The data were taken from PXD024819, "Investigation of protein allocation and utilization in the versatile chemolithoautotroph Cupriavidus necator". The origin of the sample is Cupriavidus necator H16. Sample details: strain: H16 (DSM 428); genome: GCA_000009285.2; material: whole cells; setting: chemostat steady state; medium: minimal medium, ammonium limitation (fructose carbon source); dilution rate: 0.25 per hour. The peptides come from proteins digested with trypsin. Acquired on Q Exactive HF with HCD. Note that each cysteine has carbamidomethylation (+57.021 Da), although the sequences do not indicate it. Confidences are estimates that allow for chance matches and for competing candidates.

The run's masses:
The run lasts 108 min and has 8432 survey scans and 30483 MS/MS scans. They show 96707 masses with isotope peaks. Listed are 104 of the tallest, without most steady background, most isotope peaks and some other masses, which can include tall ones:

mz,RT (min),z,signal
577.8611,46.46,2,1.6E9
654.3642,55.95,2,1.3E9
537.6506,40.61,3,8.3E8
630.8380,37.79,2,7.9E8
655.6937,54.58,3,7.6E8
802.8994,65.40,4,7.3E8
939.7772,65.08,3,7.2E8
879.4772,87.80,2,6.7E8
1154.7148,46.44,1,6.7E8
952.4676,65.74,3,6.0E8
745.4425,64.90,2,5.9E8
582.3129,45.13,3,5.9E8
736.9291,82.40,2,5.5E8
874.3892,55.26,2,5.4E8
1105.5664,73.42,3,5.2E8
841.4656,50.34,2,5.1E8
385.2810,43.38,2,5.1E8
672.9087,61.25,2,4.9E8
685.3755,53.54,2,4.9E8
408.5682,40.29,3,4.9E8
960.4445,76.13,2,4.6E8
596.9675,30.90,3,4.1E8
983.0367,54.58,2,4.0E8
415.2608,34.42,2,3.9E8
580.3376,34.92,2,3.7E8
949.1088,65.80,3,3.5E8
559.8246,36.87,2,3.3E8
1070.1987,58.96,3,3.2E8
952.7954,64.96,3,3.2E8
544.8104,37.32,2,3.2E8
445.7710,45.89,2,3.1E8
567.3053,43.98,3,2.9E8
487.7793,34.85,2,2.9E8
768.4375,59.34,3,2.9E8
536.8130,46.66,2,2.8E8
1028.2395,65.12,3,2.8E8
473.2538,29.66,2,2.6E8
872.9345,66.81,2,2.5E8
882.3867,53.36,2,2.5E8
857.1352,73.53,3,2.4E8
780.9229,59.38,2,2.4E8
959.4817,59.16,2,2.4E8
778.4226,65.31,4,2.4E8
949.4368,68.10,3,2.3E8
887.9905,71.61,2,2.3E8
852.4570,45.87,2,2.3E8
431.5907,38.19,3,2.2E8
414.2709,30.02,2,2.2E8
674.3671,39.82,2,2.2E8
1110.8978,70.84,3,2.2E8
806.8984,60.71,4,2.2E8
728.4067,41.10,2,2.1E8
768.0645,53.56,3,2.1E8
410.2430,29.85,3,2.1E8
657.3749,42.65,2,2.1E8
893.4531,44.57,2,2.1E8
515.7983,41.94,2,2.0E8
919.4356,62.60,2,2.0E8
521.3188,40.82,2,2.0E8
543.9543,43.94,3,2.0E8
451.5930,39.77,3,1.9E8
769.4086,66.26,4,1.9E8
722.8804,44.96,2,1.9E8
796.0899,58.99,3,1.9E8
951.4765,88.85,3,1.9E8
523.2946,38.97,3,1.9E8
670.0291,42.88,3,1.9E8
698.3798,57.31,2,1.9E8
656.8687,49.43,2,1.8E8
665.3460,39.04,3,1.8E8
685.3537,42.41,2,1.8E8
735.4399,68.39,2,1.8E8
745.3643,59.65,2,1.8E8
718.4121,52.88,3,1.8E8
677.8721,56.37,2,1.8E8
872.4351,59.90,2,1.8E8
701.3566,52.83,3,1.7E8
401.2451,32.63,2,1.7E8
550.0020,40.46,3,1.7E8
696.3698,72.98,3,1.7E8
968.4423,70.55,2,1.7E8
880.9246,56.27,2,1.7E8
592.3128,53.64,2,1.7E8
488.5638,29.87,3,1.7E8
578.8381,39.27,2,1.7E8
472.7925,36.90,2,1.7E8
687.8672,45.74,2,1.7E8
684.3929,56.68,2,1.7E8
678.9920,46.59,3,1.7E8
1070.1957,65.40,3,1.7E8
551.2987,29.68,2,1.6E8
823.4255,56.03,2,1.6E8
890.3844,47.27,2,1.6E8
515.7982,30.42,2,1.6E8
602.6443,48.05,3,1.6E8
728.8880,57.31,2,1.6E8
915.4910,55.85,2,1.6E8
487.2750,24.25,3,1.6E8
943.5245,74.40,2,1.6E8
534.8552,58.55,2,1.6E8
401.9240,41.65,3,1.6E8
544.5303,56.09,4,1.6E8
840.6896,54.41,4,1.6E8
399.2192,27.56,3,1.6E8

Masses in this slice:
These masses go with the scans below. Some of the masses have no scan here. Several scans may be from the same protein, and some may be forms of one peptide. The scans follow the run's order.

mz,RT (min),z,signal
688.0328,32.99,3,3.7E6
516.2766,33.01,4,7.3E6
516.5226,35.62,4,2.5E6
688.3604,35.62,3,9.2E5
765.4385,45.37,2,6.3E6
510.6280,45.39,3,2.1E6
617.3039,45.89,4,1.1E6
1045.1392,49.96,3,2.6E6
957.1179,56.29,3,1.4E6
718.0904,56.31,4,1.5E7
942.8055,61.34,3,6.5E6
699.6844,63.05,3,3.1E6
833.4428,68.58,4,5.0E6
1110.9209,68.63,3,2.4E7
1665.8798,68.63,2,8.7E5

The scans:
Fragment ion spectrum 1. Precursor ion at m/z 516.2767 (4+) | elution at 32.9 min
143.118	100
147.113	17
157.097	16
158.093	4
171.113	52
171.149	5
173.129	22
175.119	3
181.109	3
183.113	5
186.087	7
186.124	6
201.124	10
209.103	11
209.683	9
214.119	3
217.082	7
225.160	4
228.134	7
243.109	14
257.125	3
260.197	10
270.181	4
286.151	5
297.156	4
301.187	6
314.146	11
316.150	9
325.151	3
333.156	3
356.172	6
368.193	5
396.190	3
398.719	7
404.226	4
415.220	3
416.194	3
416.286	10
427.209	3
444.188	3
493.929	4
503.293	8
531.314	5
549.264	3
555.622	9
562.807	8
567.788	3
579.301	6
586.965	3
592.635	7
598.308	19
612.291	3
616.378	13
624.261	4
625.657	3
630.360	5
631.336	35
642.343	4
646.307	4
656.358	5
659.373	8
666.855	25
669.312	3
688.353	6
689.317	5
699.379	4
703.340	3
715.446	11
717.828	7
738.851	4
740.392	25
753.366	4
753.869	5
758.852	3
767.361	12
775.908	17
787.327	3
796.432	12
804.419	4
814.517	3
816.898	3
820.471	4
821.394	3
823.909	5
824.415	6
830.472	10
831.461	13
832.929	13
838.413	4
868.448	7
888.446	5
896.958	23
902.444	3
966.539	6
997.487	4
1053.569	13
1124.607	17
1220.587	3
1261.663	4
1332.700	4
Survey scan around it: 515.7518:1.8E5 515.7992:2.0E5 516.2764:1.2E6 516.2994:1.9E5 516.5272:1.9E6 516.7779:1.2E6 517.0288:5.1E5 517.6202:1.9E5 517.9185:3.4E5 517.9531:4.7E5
Fragment assignments: y1 +K 147.113 | y2 +L 260.197 | y4 +GV 416.286 | y5 +D 531.314 | y6 +Q 659.373 | y7 +H 796.432 | y7²⁺ 398.719 | y9 +GI 966.539 | y10 +S 1053.569 | y11 +A 1124.607 | y11²⁺ 562.807 | y12 +H 1261.663 | y12²⁺ 631.336 | y13 +A 1332.700 | y13²⁺ 666.855 | y14²⁺ +F 740.392 | y14³⁺ 493.929 | y15²⁺ +A 775.908 | y16²⁺ +N 832.929 | y16³⁺ 555.622 | y17²⁺ +A 868.448 | y17³⁺ 579.301 | y18²⁺ +G 896.958 | y18³⁺ 598.308 | b2 +AV 171.113 | b3 +V 270.181 | b17²⁺ 823.909 | y6-NH3 642.343 | y16-NH3²⁺ 824.415 | y18-NH3²⁺ 888.446 | a2 143.118 | int(VG) 157.097 | int(AN-CO) 158.093 | int(AH-CO) 181.109 | int(AN) 186.087 | int(AH) 209.103 | int(VGA) 228.134 | int(GAN) 243.109 | int(ANA) 257.125 | int(GANA) 314.146 | int(NAF) 333.156 | int(FAH) 356.172 | int(AFAH) 427.209
What it could be:
1) AVVGANAFAHASGIHQDGVLK | 0.99
From: 2-isopropylmalate synthase (leuA, Q0KCT8)

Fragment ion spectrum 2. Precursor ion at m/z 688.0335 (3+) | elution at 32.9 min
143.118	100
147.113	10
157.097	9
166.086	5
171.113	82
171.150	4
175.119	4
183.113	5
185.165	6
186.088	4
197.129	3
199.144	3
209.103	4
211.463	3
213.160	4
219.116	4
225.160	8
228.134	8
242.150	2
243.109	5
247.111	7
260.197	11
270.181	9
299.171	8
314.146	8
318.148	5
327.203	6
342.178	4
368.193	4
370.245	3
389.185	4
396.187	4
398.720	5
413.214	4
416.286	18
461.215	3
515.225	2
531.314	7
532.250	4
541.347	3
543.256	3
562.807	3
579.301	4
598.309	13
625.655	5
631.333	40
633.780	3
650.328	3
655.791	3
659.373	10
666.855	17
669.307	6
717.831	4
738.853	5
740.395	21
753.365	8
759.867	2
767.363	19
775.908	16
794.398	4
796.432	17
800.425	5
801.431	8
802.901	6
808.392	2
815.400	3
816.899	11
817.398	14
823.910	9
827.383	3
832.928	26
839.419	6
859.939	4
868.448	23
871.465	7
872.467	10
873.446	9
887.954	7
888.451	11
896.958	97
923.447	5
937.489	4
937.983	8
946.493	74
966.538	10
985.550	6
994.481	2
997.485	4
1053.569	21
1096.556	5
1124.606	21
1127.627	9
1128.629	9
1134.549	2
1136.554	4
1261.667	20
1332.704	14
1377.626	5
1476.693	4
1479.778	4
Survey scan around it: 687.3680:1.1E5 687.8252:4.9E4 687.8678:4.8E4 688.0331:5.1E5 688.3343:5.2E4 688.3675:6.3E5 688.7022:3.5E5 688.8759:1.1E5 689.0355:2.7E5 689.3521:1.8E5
The same neutral mass as scan 1, in a different charge state and at about the same time. The peaks in common include that scan's y13, y13²⁺, y14²⁺, y15²⁺, y16²⁺, y17²⁺, y18²⁺ and y18³⁺.
Fragment assignments: y1 +K 147.113 | y2 +L 260.197 | y4 +GV 416.286 | y5 +D 531.314 | y6 +Q 659.373 | y7 +H 796.432 | y7²⁺ 398.720 | y9 +GI 966.538 | y10 +S 1053.569 | y11 +A 1124.606 | y11²⁺ 562.807 | y12 +H 1261.667 | y12²⁺ 631.333 | y13 +A 1332.704 | y13²⁺ 666.855 | y14 +F 1479.778 | y14²⁺ 740.395 | y15²⁺ +A 775.908 | y16²⁺ +N 832.928 | y17²⁺ +A 868.448 | y18²⁺ +G 896.958 | y18³⁺ 598.309 | y19²⁺ +V 946.493 | b2 +AV 171.113 | b3 +V 270.181 | b4 +G 327.203 | b9 801.431 | b12 +HAS 1096.556 | b17²⁺ 823.910 | y17-NH3²⁺ 859.939 | y18-H2O²⁺ 887.954 | y18-NH3²⁺ 888.451 | y19-H2O²⁺ 937.489 | y19-NH3²⁺ 937.983 | b13-NH3 1136.554 | b17-NH3²⁺ 815.400 | a2 143.118 | int(VG) 157.097 | int(VV-CO) 171.150 | int(VL-CO) 185.165 | int(AN) 186.088 | int(VV) 199.144 | int(AH) 209.103 | int(VL) 213.160 | int(VGA) 228.134 | int(GAN) 243.109 | int(GANA) 314.146 | int(VGAN) 342.178
What it could be:
1) AVVGANAFAHASGIHQDGVLK | 0.99
From: 2-isopropylmalate synthase (leuA, Q0KCT8)

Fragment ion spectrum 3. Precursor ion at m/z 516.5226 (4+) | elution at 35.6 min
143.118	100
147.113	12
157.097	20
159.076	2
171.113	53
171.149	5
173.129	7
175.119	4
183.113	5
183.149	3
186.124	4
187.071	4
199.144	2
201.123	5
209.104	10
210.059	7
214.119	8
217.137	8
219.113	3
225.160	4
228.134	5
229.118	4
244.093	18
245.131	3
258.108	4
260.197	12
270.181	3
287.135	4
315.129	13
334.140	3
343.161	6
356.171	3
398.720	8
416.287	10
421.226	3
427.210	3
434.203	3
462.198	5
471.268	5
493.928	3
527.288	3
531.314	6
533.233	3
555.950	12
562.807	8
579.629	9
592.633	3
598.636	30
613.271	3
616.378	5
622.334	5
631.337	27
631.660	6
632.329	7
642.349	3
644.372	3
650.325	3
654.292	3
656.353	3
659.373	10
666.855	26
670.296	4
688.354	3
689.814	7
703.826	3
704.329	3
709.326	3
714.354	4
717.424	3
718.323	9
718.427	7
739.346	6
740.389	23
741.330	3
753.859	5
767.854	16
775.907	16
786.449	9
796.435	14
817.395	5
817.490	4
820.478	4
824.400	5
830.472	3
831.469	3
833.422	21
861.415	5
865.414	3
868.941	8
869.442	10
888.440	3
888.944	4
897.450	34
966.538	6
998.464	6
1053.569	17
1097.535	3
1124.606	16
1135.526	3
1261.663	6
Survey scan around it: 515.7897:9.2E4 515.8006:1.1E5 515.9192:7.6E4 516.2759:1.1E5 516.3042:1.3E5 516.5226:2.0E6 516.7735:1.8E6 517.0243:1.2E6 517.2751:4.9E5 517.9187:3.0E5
Relative to scan 2, this peptide measures about 0.98 Da heavier. Shared peaks include scan 2's y10, y11, y11²⁺, y12, y12²⁺, y13²⁺, y14²⁺ and y15²⁺. Moved by the same mass, divided by the ion's charge: scan 2's b12 to 1097.535, b17²⁺ to 824.400, y16²⁺ to 833.422, y17²⁺ to 868.941, y18²⁺ to 897.450.
Fragment assignments: y1 +K 147.113 | y2 +L 260.197 | y4 +GV 416.287 | y5 +D 531.314 | y6 +Q 659.373 | y7 +H 796.435 | y7²⁺ 398.720 | y9 +GI 966.538 | y10 +S 1053.569 | y10²⁺ 527.288 | y11 +A 1124.606 | y11²⁺ 562.807 | y12 +H 1261.663 | y12²⁺ 631.337 | y12³⁺ 421.226 | y13²⁺ +A 666.855 | y14²⁺ +F 740.389 | y14³⁺ 493.928 | y15²⁺ +A 775.907 | y16²⁺ +N[+0.9840] 833.422 | y16³⁺ 555.950 | y17²⁺ +A 868.941 | y17³⁺ 579.629 | y18²⁺ +G 897.450 | y18³⁺ 598.636 | y19³⁺ +V 631.660 | b2 +AV 171.113 | b3 +V 270.181 | b12 1097.535 | b17²⁺ 824.400 | y6-NH3 642.349 | y12-H2O²⁺ 622.334 | y18-H2O²⁺ 888.440 | y18-NH3²⁺ 888.944 | a2 143.118 | int(VG) 157.097 | int(AS) 159.076 | int(VV-CO) 171.149 | int(AN[+0.9840]) 187.071 | int(VV) 199.144 | int(AH) 209.104 | int(AF) 219.113 | int(VGA) 228.134 | int(QD) 244.093 | int(AN[+0.9840]A) 258.108 | int(GAN[+0.9840]A) 315.129 | int(N[+0.9840]AF) 334.140 | int(VGAN[+0.9840]) 343.161 | int(FAH) 356.171 | int(AFAH) 427.210 | y17²⁺ isotope 869.442
What it could be:
1) AVVGAN[+0.9840]AFAHASGIHQDGVLK | 0.99
From: 2-isopropylmalate synthase (leuA, Q0KCT8)

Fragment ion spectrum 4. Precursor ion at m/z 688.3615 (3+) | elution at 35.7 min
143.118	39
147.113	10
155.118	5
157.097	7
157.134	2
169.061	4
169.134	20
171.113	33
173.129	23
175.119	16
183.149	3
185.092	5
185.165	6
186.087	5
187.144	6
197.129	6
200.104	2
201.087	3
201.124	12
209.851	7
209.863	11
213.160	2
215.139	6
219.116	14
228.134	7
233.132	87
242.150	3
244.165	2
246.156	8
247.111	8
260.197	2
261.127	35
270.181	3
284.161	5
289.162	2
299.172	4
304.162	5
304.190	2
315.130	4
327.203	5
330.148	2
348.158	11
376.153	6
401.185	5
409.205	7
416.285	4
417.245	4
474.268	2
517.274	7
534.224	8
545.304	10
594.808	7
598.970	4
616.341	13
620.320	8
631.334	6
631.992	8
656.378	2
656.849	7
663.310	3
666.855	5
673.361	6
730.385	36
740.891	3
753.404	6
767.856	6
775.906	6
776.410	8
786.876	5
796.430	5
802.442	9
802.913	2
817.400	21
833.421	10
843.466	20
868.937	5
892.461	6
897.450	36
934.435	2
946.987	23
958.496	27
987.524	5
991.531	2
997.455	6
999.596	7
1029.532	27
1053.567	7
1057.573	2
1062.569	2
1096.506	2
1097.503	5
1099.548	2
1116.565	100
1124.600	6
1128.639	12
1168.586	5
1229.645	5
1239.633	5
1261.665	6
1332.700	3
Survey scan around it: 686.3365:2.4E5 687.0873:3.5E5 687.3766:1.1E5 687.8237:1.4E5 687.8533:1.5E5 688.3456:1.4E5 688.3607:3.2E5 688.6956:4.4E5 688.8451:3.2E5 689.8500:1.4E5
The same neutral mass as scan 3, at another charge and at about the same time. Recurring here: scan 3's y11, y12, y12²⁺, y13²⁺, y15²⁺, y16²⁺, y17²⁺ and y18²⁺.
Fragment assignments: y1 +K 147.113 | y2 +L 260.197 | y4 +GV 416.285 | y7 +HQD 796.430 | y10 +SGI 1053.567 | y11 +A 1124.600 | y12 +H 1261.665 | y12²⁺ 631.334 | y13 +A 1332.700 | y13²⁺ 666.855 | y15²⁺ +AF 775.906 | y16²⁺ +N[+0.9840] 833.421 | y17²⁺ +A 868.937 | y18²⁺ +G 897.450 | y19²⁺ +V 946.987 | b2 +AV 171.113 | b3 +V 270.181 | b4 +G 327.203 | a2 143.118 | int(VGA) 228.134 | int(GAN[+0.9840]A) 315.130 | y15²⁺ isotope 776.410
What it could be:
1) AVVGAN[+0.9840]AFAHASGIHQDGVLK | 0.98
From: 2-isopropylmalate synthase (leuA, Q0KCT8)

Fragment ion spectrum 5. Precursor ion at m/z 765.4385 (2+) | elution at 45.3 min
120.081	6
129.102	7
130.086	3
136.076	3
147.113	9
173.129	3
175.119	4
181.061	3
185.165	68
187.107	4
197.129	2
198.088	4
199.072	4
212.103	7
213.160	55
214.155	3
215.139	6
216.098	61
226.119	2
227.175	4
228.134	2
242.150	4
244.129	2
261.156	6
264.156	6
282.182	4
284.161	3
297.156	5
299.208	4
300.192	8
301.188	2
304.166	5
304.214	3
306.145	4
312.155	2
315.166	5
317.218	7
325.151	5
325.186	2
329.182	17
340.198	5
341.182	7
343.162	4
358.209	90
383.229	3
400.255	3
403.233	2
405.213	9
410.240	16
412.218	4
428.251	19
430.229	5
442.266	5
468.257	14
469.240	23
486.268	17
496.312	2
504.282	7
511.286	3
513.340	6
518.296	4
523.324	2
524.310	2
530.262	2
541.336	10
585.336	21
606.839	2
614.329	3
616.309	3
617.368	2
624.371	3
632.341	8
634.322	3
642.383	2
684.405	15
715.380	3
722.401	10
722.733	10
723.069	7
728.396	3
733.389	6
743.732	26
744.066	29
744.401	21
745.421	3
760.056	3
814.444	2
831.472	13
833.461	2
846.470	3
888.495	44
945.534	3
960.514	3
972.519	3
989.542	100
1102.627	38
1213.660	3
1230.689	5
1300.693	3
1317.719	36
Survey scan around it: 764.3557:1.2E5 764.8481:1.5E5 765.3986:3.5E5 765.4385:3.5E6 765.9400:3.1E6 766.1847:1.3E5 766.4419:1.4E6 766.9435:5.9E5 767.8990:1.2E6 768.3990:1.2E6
Fragment assignments: y1 +K 147.113 | y2 +N 261.156 | y3 +P 358.209 | y4 +Q 486.268 | y5 +V 585.336 | y6 +V 684.405 | y7 +F 831.472 | y8 +G 888.495 | y9 +T 989.542 | y10 +I 1102.627 | y11 +Q 1230.689 | y12 +S 1317.719 | b2 +LV 213.160 | b3 +S 300.192 | b4 +Q 428.251 | b5 +I 541.336 | b6 +T 642.383 | b8 +GF 846.470 | b9 +V 945.534 | y1-H2O 129.102 | y1-NH3 130.086 | y2-NH3 244.129 | y3-H2O 340.198 | y3-NH3 341.182 | y4-H2O 468.257 | y4-NH3 469.240 | y7-NH3 814.444 | y9-NH3 972.519 | y11-NH3 1213.660 | y11-H2O²⁺ 606.839 | y12-NH3 1300.693 | b3-H2O 282.182 | b4-H2O 410.240 | b5-H2O 523.324 | b5-NH3 524.310 | b6-H2O 624.371 | a2 185.165 | a4 400.255 | a5 513.340 | int(VS) 187.107 | int(IT-H2O) 197.129 | int(SQ-H2O) 198.088 | int(PN) 212.103 | int(QI-CO) 214.155 | int(IT) 215.139 | int(SQ) 216.098 | int(QP) 226.119 | int(VQ) 228.134 | int(QI) 242.150 | int(VSQ-H2O) 297.156 | int(GFV) 304.166 | int(TGF) 306.145 | int(VSQ) 315.166 | int(VQP) 325.186 | int(SQI) 329.182 | int(GFVV) 403.233 | int(TGFV) 405.213 | int(SQIT) 430.229 | immonium F 120.081
What it could be:
1) LVSQITGFVVQPNK | 0.99
From: 2-isopropylmalate synthase (leuA, Q0KCT8)

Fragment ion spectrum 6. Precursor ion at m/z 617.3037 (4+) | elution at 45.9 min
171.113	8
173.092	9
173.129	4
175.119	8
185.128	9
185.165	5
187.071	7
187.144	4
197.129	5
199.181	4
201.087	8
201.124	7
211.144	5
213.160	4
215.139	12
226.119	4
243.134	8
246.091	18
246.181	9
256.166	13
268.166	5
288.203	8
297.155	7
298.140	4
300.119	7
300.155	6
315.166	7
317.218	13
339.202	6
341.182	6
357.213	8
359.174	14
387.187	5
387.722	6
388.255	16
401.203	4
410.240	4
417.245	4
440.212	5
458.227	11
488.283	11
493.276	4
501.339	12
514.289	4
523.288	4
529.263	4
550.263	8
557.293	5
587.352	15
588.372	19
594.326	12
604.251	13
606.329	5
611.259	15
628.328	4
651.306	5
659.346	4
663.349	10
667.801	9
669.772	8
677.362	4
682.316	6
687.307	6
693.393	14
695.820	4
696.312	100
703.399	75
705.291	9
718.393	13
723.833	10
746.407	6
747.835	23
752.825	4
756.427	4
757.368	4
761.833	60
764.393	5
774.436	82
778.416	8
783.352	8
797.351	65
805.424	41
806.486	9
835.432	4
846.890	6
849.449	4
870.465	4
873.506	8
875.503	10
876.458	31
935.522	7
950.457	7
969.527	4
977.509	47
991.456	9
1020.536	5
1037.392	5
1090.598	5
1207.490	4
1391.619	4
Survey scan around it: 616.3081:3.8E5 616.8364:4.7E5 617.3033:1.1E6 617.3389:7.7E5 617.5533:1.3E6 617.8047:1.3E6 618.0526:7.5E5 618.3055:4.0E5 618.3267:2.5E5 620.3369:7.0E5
Fragment assignments: y2 +VK 246.181 | y3 +A 317.218 | y4 +A 388.255 | y5 +L 501.339 | y6 +S 588.372 | y7 +N[+0.9840] 703.399 | y8 +A 774.436 | y8²⁺ 387.722 | y9 +V 873.506 | b2 +AI 185.128 | b8 991.456 | b10²⁺ +N[+0.9840]D 611.259 | b11²⁺ +L 667.801 | b12 +G 1391.619 | b12²⁺ 696.312 | b13²⁺ +M 761.833 | b14²⁺ +A 797.351 | b15²⁺ +V 846.890 | y8-H2O 756.427 | b12-H2O²⁺ 687.307 | b13-H2O²⁺ 752.825 | int(LG) 171.113 | int(SL-CO) 173.129 | int(AN[+0.9840]) 187.071 | int(SL) 201.124 | int(LAA) 256.166 | int(GMAV) 359.174 | int(AN[+0.9840]SL) 387.187
What it could be:
1) AIWSVHCHN[+0.9840]DLGMAVAN[+0.9840]SLAAVK | 0.95
From: 2-isopropylmalate synthase (leuA, Q0KCT8)

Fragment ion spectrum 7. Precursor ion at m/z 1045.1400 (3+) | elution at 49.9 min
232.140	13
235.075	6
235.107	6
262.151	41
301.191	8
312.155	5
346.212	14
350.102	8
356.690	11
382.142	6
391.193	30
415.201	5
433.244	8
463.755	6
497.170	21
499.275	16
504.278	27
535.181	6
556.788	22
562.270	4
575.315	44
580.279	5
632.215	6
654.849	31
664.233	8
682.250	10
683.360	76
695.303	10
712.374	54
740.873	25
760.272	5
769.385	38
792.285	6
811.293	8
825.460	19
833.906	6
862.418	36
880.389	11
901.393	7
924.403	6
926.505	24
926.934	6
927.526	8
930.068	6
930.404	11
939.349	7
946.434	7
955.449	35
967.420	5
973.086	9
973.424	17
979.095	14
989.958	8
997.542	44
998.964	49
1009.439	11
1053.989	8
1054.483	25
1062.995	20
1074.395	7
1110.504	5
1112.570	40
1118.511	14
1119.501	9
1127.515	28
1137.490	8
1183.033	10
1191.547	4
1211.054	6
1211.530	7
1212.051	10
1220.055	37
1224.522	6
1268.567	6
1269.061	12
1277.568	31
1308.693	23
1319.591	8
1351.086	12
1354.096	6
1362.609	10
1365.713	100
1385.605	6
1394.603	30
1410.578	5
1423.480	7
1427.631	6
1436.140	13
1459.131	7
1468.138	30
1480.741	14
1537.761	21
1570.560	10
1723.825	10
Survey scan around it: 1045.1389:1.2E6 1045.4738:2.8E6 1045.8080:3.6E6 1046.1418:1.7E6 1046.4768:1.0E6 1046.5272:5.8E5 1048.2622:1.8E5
Fragment assignments: y2 +SR 262.151 | y3 +E 391.193 | y4 +I 504.278 | y5 +A 575.315 | y6 +H 712.374 | y6²⁺ 356.690 | y7 +L 825.460 | y8 +T 926.505 | y8²⁺ 463.755 | y9 +A 997.542 | y9²⁺ 499.275 | y10 +D 1112.570 | y10²⁺ 556.788 | y12 +PV 1308.693 | y12²⁺ 654.849 | y13 +G 1365.713 | y13²⁺ 683.360 | y14 +N[+0.9840] 1480.741 | y14²⁺ 740.873 | y15 +G 1537.761 | y15²⁺ 769.385 | y16²⁺ +E 833.906 | y17 +G 1723.825 | y17²⁺ 862.418 | y18²⁺ +E 926.934 | y19²⁺ +G 955.449 | y20²⁺ +S 998.964 | y21²⁺ +Q 1062.995 | y22²⁺ +E 1127.515 | y23²⁺ +Q 1191.547 | y24²⁺ +G 1220.055 | y25²⁺ +D 1277.568 | y26²⁺ +M[+15.9949] 1351.086 | y27²⁺ +S 1394.603 | y27³⁺ 930.068 | y28²⁺ +F 1468.138 | y28³⁺ 979.095 | b3 +VVF 346.212 | b4 +S 433.244 | b5 +M[+15.9949] 580.279 | b6 +D 695.303 | b8 +GQ 880.389 | b9 +E 1009.439 | b10 +Q 1137.490 | b11 +S 1224.522 | b13 +GE 1410.578 | y19-H2O²⁺ 946.434 | y20-H2O²⁺ 989.958 | y21-H2O²⁺ 1053.989 | y21-NH3²⁺ 1054.483 | y22-H2O²⁺ 1118.511 | y23-NH3²⁺ 1183.033 | y24-H2O²⁺ 1211.054 | y25-H2O²⁺ 1268.567 | y25-NH3²⁺ 1269.061 | y27-CH4SO²⁺ 1362.609 | y27-H2O²⁺ 1385.605 | y28-CH4SO²⁺ 1436.140 | y28-H2O²⁺ 1459.131 | b5-H2O 562.270 | b28-H2O²⁺ 1427.631 | int(SM[+15.9949]) 235.075 | int(FS) 235.107 | int(PVD) 312.155 | int(SM[+15.9949]D) 350.102 | int(FSM[+15.9949]) 382.142 | int(FSM[+15.9949]D) 497.170 | y27³⁺ isotope 930.404
What it could be:
1) VVFSM[+15.9949]DGQEQSGEGEGN[+0.9840]GPVDATLHAIESR | 0.99
From: 2-isopropylmalate synthase (leuA, Q0KCT8)

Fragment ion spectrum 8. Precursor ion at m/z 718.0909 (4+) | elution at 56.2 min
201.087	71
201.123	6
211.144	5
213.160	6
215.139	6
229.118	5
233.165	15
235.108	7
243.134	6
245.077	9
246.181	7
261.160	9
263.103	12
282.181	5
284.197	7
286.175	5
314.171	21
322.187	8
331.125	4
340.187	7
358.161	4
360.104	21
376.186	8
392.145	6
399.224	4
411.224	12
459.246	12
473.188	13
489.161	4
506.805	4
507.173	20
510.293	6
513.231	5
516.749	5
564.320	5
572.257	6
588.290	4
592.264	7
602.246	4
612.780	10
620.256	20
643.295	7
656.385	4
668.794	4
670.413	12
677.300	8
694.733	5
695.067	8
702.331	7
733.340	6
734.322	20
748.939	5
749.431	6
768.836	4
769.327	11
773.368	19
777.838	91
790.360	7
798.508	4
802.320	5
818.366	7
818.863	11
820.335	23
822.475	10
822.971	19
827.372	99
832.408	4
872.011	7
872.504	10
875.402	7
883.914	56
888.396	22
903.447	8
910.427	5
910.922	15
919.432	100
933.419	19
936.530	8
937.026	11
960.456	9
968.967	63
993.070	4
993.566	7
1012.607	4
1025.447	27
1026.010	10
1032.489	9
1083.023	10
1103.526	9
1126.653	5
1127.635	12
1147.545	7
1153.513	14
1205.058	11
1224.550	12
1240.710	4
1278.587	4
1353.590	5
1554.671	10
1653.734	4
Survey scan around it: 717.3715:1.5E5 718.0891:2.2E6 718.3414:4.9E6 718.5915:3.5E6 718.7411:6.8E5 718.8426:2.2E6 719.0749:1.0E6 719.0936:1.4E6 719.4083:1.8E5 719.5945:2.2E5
Fragment assignments: y2 +FR 322.187 | y3 +H 459.246 | y4 +E 588.290 | y5 +N 702.331 | y6 +A 773.368 | y7 +D 888.396 | y8 +H 1025.447 | y8²⁺ 513.231 | y9 +Q 1153.513 | y10 +A 1224.550 | y10²⁺ 612.780 | y11 +E 1353.590 | y11²⁺ 677.300 | y12²⁺ +N 734.322 | y13 +S 1554.671 | y13²⁺ 777.838 | y14 +V 1653.734 | y14²⁺ 827.372 | y15²⁺ +I 883.914 | y16²⁺ +A 919.432 | y17²⁺ +V 968.967 | y19²⁺ +DI 1083.023 | y20²⁺ +E 1147.545 | y21²⁺ +D 1205.058 | y22²⁺ +F 1278.587 | b2 +AE 201.087 | b3 +I 314.171 | b7 820.335 | b8 +I 933.419 | b9 +V 1032.489 | b10 +A 1103.526 | y11-NH3²⁺ 668.794 | y13-H2O²⁺ 768.836 | y13-NH3²⁺ 769.327 | y14-H2O²⁺ 818.366 | y14-NH3²⁺ 818.863 | y15-NH3²⁺ 875.402 | y16-H2O²⁺ 910.427 | y16-NH3²⁺ 910.922 | y17-NH3²⁺ 960.456 | b7-H2O 802.320 | a3 286.175 | int(DI-CO) 201.123 | int(IV) 213.160 | int(EI-CO) 215.139 | int(DI) 229.118 | int(IF-CO) 233.165 | int(FD-CO) 235.108 | int(EI) 243.134 | int(DE) 245.077 | int(IF) 261.160 | int(FD) 263.103 | int(IVA) 284.197 | int(SNE) 331.125 | int(EDI) 358.161 | int(DED) 360.104 | int(IFD) 376.186 | int(FDE) 392.145 | int(DIVA) 399.224 | int(DEDI) 473.188 | int(FDED) 507.173
What it could be:
1) AEIFDEDIVAIVSNEAQHDANEHFR | 0.99
From: 2-isopropylmalate synthase (leuA, Q0KCT8)

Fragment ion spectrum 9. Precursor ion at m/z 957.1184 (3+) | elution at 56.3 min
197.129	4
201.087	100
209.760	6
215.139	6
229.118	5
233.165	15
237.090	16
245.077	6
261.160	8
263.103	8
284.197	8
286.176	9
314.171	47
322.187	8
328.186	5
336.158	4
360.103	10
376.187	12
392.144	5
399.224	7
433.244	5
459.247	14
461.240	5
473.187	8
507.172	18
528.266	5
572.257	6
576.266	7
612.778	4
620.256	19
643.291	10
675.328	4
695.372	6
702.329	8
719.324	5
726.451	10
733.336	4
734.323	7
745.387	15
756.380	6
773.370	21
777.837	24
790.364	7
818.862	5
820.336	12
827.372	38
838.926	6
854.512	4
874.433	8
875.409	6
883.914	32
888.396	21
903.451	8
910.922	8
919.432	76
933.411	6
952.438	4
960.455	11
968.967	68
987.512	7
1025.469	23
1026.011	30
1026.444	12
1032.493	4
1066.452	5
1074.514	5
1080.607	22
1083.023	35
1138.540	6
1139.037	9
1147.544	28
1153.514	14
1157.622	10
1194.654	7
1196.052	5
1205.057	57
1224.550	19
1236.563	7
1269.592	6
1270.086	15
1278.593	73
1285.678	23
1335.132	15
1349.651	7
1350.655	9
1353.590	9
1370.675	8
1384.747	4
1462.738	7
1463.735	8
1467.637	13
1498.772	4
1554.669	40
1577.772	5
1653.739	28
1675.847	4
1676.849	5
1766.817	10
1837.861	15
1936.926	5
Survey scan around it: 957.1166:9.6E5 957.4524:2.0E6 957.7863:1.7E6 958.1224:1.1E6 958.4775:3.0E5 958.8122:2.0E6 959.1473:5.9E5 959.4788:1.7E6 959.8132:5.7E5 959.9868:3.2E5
Same neutral mass as scan 8, in a different charge state and at about the same time. Shared peaks include scan 8's y14²⁺, y15²⁺, y16²⁺, y17²⁺, y19²⁺, y20²⁺, y21²⁺ and y22²⁺.
Fragment assignments: y2 +FR 322.187 | y3 +H 459.247 | y5 +NE 702.329 | y6 +A 773.370 | y7 +D 888.396 | y9 +QH 1153.514 | y10 +A 1224.550 | y10²⁺ 612.778 | y11 +E 1353.590 | y12 +N 1467.637 | y12²⁺ 734.323 | y13 +S 1554.669 | y13²⁺ 777.837 | y14 +V 1653.739 | y14²⁺ 827.372 | y15 +I 1766.817 | y15²⁺ 883.914 | y16 +A 1837.861 | y16²⁺ 919.432 | y17 +V 1936.926 | y17²⁺ 968.967 | y19²⁺ +DI 1083.023 | y20²⁺ +E 1147.544 | y21²⁺ +D 1205.057 | y22²⁺ +F 1278.593 | y23²⁺ +I 1335.132 | b2 +AE 201.087 | b3 +I 314.171 | b4 +F 461.240 | b5 +D 576.266 | b7 +ED 820.336 | b8 +I 933.411 | b9 +V 1032.493 | y14-NH3²⁺ 818.862 | y16-NH3²⁺ 910.922 | y17-NH3²⁺ 960.455 | y19-NH3²⁺ 1074.514 | y20-H2O²⁺ 1138.540 | y20-NH3²⁺ 1139.037 | y21-H2O²⁺ 1196.052 | y22-H2O²⁺ 1269.592 | y22-NH3²⁺ 1270.086 | a3 286.176 | a4 433.244 | int(DI) 229.118 | int(IF-CO) 233.165 | int(DE) 245.077 | int(IF) 261.160 | int(FD) 263.103 | int(IVA) 284.197 | int(DIV) 328.186 | int(DED) 360.103 | int(IFD) 376.187 | int(FDE) 392.144 | int(DIVA) 399.224 | int(DEDI) 473.187 | int(FDED) 507.172
What it could be:
1) AEIFDEDIVAIVSNEAQHDANEHFR | 0.99
From: 2-isopropylmalate synthase (leuA, Q0KCT8)
Another precursor seems to contribute: STLLNVGAGLLEPSSGEIR [z=2] - y7 745.387 | y8 874.433 | y9 987.512 | y11 1157.622 | y13 1285.678 | y14 1384.747

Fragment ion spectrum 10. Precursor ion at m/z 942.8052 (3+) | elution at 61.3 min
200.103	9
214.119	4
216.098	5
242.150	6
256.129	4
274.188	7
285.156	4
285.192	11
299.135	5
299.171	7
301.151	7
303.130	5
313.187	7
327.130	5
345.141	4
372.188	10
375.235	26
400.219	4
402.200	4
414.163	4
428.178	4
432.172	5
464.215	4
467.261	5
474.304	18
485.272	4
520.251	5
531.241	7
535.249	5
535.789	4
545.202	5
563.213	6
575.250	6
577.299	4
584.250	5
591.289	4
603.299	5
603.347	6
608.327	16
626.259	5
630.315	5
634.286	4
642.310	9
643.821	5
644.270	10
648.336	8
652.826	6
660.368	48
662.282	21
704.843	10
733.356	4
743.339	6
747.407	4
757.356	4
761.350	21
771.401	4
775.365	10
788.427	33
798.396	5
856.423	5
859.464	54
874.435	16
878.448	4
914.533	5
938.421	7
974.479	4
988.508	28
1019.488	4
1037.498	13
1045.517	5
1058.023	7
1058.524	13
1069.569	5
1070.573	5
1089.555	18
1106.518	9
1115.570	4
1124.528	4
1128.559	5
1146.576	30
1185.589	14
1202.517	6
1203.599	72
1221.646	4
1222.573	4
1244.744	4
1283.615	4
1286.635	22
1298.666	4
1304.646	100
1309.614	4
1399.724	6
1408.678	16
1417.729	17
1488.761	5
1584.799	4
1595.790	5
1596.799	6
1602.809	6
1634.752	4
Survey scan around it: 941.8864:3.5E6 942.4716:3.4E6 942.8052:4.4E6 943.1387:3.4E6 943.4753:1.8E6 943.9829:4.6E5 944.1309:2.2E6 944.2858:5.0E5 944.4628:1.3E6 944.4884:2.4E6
Fragment assignments: y2 +VR 274.188 | y3 +T 375.235 | y4 +V 474.304 | y5 +E 603.347 | y6 +G 660.368 | y7 +Q 788.427 | y8 +A 859.464 | y9 +E 988.508 | y10 +T 1089.555 | y11 +G 1146.576 | y12 +G 1203.599 | y13 +T 1304.646 | y13²⁺ 652.826 | y14 +I 1417.729 | y15 +A 1488.761 | y16 +N 1602.809 | b5 402.200 | b6 +E 531.241 | b7 +M 662.282 | b8 +V 761.350 | b9 +L 874.435 | b10 +Y 1037.498 | b11 +S 1124.528 | b14 +VNA 1408.678 | y7-NH3 771.401 | y11-H2O 1128.559 | y12-H2O 1185.589 | y13-H2O 1286.635 | y13-H2O²⁺ 643.821 | y14-H2O 1399.724 | y16-H2O 1584.799 | b3-H2O 256.129 | b7-H2O 644.270 | b8-H2O 743.339 | b9-H2O 856.423 | b10-H2O 1019.488 | b11-H2O 1106.518 | a7 634.286 | a8 733.356 | int(AQ) 200.103 | int(VN) 214.119 | int(SGA) 216.098 | int(VNA) 285.156 | int(NAI) 299.171 | int(SVN) 301.151 | int(SSGA) 303.130 | int(SGAE) 345.141 | int(SVNA) 372.188 | int(NAIT) 400.219 | int(YSVN) 464.215
What it could be:
1) VSSGAEMVLYSVNAITGGTEAQGEVTVR as its M+1 isotope | 0.99
From: 2-isopropylmalate synthase (leuA, Q0KCT8)

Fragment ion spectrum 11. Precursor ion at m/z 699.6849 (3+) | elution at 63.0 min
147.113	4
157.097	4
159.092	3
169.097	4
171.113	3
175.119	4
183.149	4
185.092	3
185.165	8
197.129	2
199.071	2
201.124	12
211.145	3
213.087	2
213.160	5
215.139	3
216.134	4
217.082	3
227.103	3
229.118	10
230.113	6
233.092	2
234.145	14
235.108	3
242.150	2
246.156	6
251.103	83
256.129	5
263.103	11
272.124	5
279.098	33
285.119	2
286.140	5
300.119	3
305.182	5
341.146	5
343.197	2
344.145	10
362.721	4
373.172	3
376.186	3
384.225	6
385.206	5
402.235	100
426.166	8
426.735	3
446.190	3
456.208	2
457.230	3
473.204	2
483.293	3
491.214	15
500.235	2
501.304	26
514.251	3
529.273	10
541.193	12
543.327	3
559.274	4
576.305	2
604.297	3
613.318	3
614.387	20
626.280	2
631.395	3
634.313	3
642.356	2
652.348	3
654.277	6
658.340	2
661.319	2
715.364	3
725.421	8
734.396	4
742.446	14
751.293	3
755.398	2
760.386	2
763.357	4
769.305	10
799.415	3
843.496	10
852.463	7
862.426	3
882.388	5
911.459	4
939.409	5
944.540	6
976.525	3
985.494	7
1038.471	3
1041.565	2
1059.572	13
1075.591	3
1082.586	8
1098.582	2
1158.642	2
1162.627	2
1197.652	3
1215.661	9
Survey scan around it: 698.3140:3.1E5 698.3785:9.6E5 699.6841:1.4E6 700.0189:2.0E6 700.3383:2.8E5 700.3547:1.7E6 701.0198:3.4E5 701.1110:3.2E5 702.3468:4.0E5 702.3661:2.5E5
Fragment assignments: y1 +K 147.113 | y2 +S 234.145 | y3 +A 305.182 | y4 +P 402.235 | y5 +V 501.304 | y6 +I 614.387 | y7 +Q 742.446 | y8 +T 843.496 | y9 +T 944.540 | y10 +D 1059.572 | y11 +V 1158.642 | y12 +G 1215.661 | b2 +DY 279.098 | b3 +F 426.166 | b4 +D 541.193 | b5 +L 654.277 | b6 +D 769.305 | b7 +I 882.388 | b8 +G 939.409 | b9 +V 1038.471 | y2-H2O 216.134 | y4-H2O 384.225 | y4-NH3 385.206 | y5-H2O 483.293 | y5-H2O²⁺ 242.150 | y7-NH3 725.421 | y7-H2O²⁺ 362.721 | y10-H2O 1041.565 | y12-H2O 1197.652 | b6-H2O 751.293 | a2 251.103 | a5 626.280 | int(GV) 157.097 | int(PA) 169.097 | int(IG) 171.113 | int(IV-CO) 185.165 | int(VP) 197.129 | int(DT-H2O) 199.071 | int(DL-CO) 201.124 | int(IV) 213.160 | int(DT) 217.082 | int(DL) 229.118 | int(TQ) 230.113 | int(FD-CO) 235.108 | int(PAS) 256.129 | int(FD) 263.103 | int(GVD) 272.124 | int(DIG) 286.140 | int(TQI) 343.197 | int(DLD) 344.145 | int(GVDT) 373.172 | int(FDL) 376.186 | int(DTTQ) 446.190 | int(DLDI) 457.230 | int(FDLD) 491.214
What it could be:
1) DYFDLDIGVDTTQIVPASK | 0.99
From: 2-isopropylmalate synthase (leuA, Q0KCT8)

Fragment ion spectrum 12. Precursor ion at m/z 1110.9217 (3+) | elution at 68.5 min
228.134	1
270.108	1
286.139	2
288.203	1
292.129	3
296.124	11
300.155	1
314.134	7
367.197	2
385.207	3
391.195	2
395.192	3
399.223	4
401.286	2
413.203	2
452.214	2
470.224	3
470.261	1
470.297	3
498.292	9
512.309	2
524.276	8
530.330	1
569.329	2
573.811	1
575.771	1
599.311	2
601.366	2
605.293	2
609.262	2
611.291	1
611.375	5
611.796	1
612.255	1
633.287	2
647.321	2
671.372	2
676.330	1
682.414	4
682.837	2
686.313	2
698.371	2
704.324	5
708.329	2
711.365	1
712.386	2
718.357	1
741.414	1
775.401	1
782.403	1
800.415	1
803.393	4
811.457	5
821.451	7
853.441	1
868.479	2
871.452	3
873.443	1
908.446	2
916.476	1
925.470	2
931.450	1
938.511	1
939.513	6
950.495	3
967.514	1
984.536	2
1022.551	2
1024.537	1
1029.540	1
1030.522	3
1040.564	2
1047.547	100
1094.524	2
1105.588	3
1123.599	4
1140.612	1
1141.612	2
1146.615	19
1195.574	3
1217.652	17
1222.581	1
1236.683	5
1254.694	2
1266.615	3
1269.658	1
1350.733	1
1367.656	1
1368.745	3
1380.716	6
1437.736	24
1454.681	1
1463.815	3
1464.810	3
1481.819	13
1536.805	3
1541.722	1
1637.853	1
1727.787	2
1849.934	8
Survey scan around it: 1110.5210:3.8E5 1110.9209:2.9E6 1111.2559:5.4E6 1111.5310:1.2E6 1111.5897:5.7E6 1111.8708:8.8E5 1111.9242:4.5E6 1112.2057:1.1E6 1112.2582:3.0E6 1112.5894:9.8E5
Fragment assignments: y2 +IR 288.203 | y3 +L 401.286 | y4 +E 530.330 | y5 +A 601.366 | y7 +GY 821.451 | y8 +E 950.495 | y9 +P 1047.547 | y9²⁺ 524.276 | y10 +V 1146.615 | y10²⁺ 573.811 | y11 +A 1217.652 | y12 +Y 1380.716 | y13 +G 1437.736 | y14 +V 1536.805 | y15 +T 1637.853 | y17 +PD 1849.934 | y17²⁺ 925.470 | b4 399.223 | b5 +V 498.292 | b6 +I 611.375 | b7 +A 682.414 | b8 +E 811.457 | b9 +G 868.479 | b10 +A 939.513 | b11 +T 1040.564 | b12 +T 1141.612 | b13 +I 1254.694 | b14 +N 1368.745 | b15 +L 1481.819 | y9-H2O 1029.540 | y9-NH3 1030.522 | b11-H2O 1022.551 | b12-H2O 1123.599 | b13-H2O 1236.683 | b14-H2O 1350.733 | b15-H2O 1463.815 | a5 470.297 | int(IN) 228.134 | int(EGV) 286.139 | int(GYA) 292.129 | int(PDT-H2O) 296.124 | int(LEG) 300.155 | int(PDT) 314.134 | int(VGYA) 391.195 | int(PDTV) 413.203 | int(PDTVG) 470.224 | int(PDTVGY) 633.287 | b15-H2O isotope 1464.810
What it could be:
1) VLEGVIAEGATTINLPDTVGYAVPEGYAELIR | 0.99
From: 2-isopropylmalate synthase (leuA, Q0KCT8)

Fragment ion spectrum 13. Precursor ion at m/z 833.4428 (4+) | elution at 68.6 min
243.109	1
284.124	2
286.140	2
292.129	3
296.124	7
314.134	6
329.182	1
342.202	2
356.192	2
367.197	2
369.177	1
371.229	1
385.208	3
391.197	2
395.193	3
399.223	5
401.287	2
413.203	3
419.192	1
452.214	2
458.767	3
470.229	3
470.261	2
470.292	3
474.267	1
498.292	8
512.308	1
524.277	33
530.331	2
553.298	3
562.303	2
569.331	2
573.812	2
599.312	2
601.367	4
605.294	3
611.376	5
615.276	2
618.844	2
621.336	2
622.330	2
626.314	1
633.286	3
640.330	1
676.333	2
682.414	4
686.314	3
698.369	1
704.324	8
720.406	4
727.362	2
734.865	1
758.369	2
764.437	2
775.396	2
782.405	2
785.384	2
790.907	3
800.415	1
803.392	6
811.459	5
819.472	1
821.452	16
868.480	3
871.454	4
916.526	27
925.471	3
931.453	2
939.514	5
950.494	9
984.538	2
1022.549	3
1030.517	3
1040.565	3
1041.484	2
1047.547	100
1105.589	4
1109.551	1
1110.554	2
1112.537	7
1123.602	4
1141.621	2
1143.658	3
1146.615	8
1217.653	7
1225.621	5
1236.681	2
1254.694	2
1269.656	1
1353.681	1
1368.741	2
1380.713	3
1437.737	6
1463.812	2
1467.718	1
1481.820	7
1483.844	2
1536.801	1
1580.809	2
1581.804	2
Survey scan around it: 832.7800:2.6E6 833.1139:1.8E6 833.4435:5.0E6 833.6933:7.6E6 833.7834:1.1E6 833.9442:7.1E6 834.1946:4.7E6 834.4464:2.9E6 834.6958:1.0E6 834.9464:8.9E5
The same neutral mass as scan 12, in a different charge state and at about the same time. Shared peaks include scan 12's y9²⁺, y10, y10²⁺, y11, y12, y13, y14 and y17²⁺.
Fragment assignments: y3 +LIR 401.287 | y4 +E 530.331 | y5 +A 601.367 | y6 +Y 764.437 | y7 +G 821.452 | y8 +E 950.494 | y9 +P 1047.547 | y9²⁺ 524.277 | y10 +V 1146.615 | y10²⁺ 573.812 | y11 +A 1217.653 | y12 +Y 1380.713 | y13 +G 1437.737 | y14 +V 1536.801 | y17²⁺ +PDT 925.471 | b3 +VLE 342.202 | b4 +G 399.223 | b5 +V 498.292 | b6 +I 611.376 | b7 +A 682.414 | b8 +E 811.459 | b9 +G 868.480 | b10 +A 939.514 | b11 +T 1040.565 | b13 +TI 1254.694 | b14 +N 1368.741 | b15 +L 1481.820 | y9-NH3 1030.517 | b11-H2O 1022.549 | b12-H2O 1123.602 | b13-H2O 1236.681 | b15-H2O 1463.812 | a4 371.229 | int(PEG) 284.124 | int(EGV) 286.140 | int(GYA) 292.129 | int(PDT-H2O) 296.124 | int(PDT) 314.134 | int(TIN) 329.182 | int(VGYA) 391.197 | int(PDTV) 413.203 | int(PDTVGY) 633.286
What it could be:
1) VLEGVIAEGATTINLPDTVGYAVPEGYAELIR | 0.99
From: 2-isopropylmalate synthase (leuA, Q0KCT8)
Another precursor seems to contribute: GYDQLIHDVALQNLPVVFALDR [z=3] - y4 474.267 | y5 621.336 | y6 720.406 | y7 819.472 | y8 916.526 | b10 1112.537 | y10 1143.658 | b11 1225.621 | b12 1353.681 | b13 1467.718 | b14 1580.809

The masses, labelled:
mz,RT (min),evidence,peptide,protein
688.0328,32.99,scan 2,AVVGANAFAHASGIHQDGVLK,leuA
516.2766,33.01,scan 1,AVVGANAFAHASGIHQDGVLK,leuA
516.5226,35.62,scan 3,AVVGAN[+0.9840]AFAHASGIHQDGVLK,leuA
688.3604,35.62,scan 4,AVVGAN[+0.9840]AFAHASGIHQDGVLK,leuA
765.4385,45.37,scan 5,LVSQITGFVVQPNK,leuA
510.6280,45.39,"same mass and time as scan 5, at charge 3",LVSQITGFVVQPNK,leuA
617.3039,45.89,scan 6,AIWSVHCHN[+0.9840]DLGMAVAN[+0.9840]SLAAVK,leuA
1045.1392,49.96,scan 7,VVFSM[+15.9949]DGQEQSGEGEGN[+0.9840]GPVDATLHAIESR,leuA
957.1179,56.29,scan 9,AEIFDEDIVAIVSNEAQHDANEHFR,leuA
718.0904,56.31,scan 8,AEIFDEDIVAIVSNEAQHDANEHFR,leuA
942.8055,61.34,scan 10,VSSGAEMVLYSVNAITGGTEAQGEVTVR as its M+1 isotope,leuA
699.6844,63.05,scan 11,DYFDLDIGVDTTQIVPASK,leuA
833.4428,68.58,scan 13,VLEGVIAEGATTINLPDTVGYAVPEGYAELIR,leuA
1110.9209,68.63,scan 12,VLEGVIAEGATTINLPDTVGYAVPEGYAELIR,leuA
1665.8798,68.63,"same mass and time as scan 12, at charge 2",VLEGVIAEGATTINLPDTVGYAVPEGYAELIR,leuA

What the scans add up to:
- Scans 1, 2, 3, 4, 5, 6, 7, 8, 9, 10, 11, 12 and 13: 8 peptides of 2-isopropylmalate synthase (leuA, Q0KCT8). These scans cover residues 154-185, 197-219, 254-307, 370-394 and 412-469 of its 513 residues.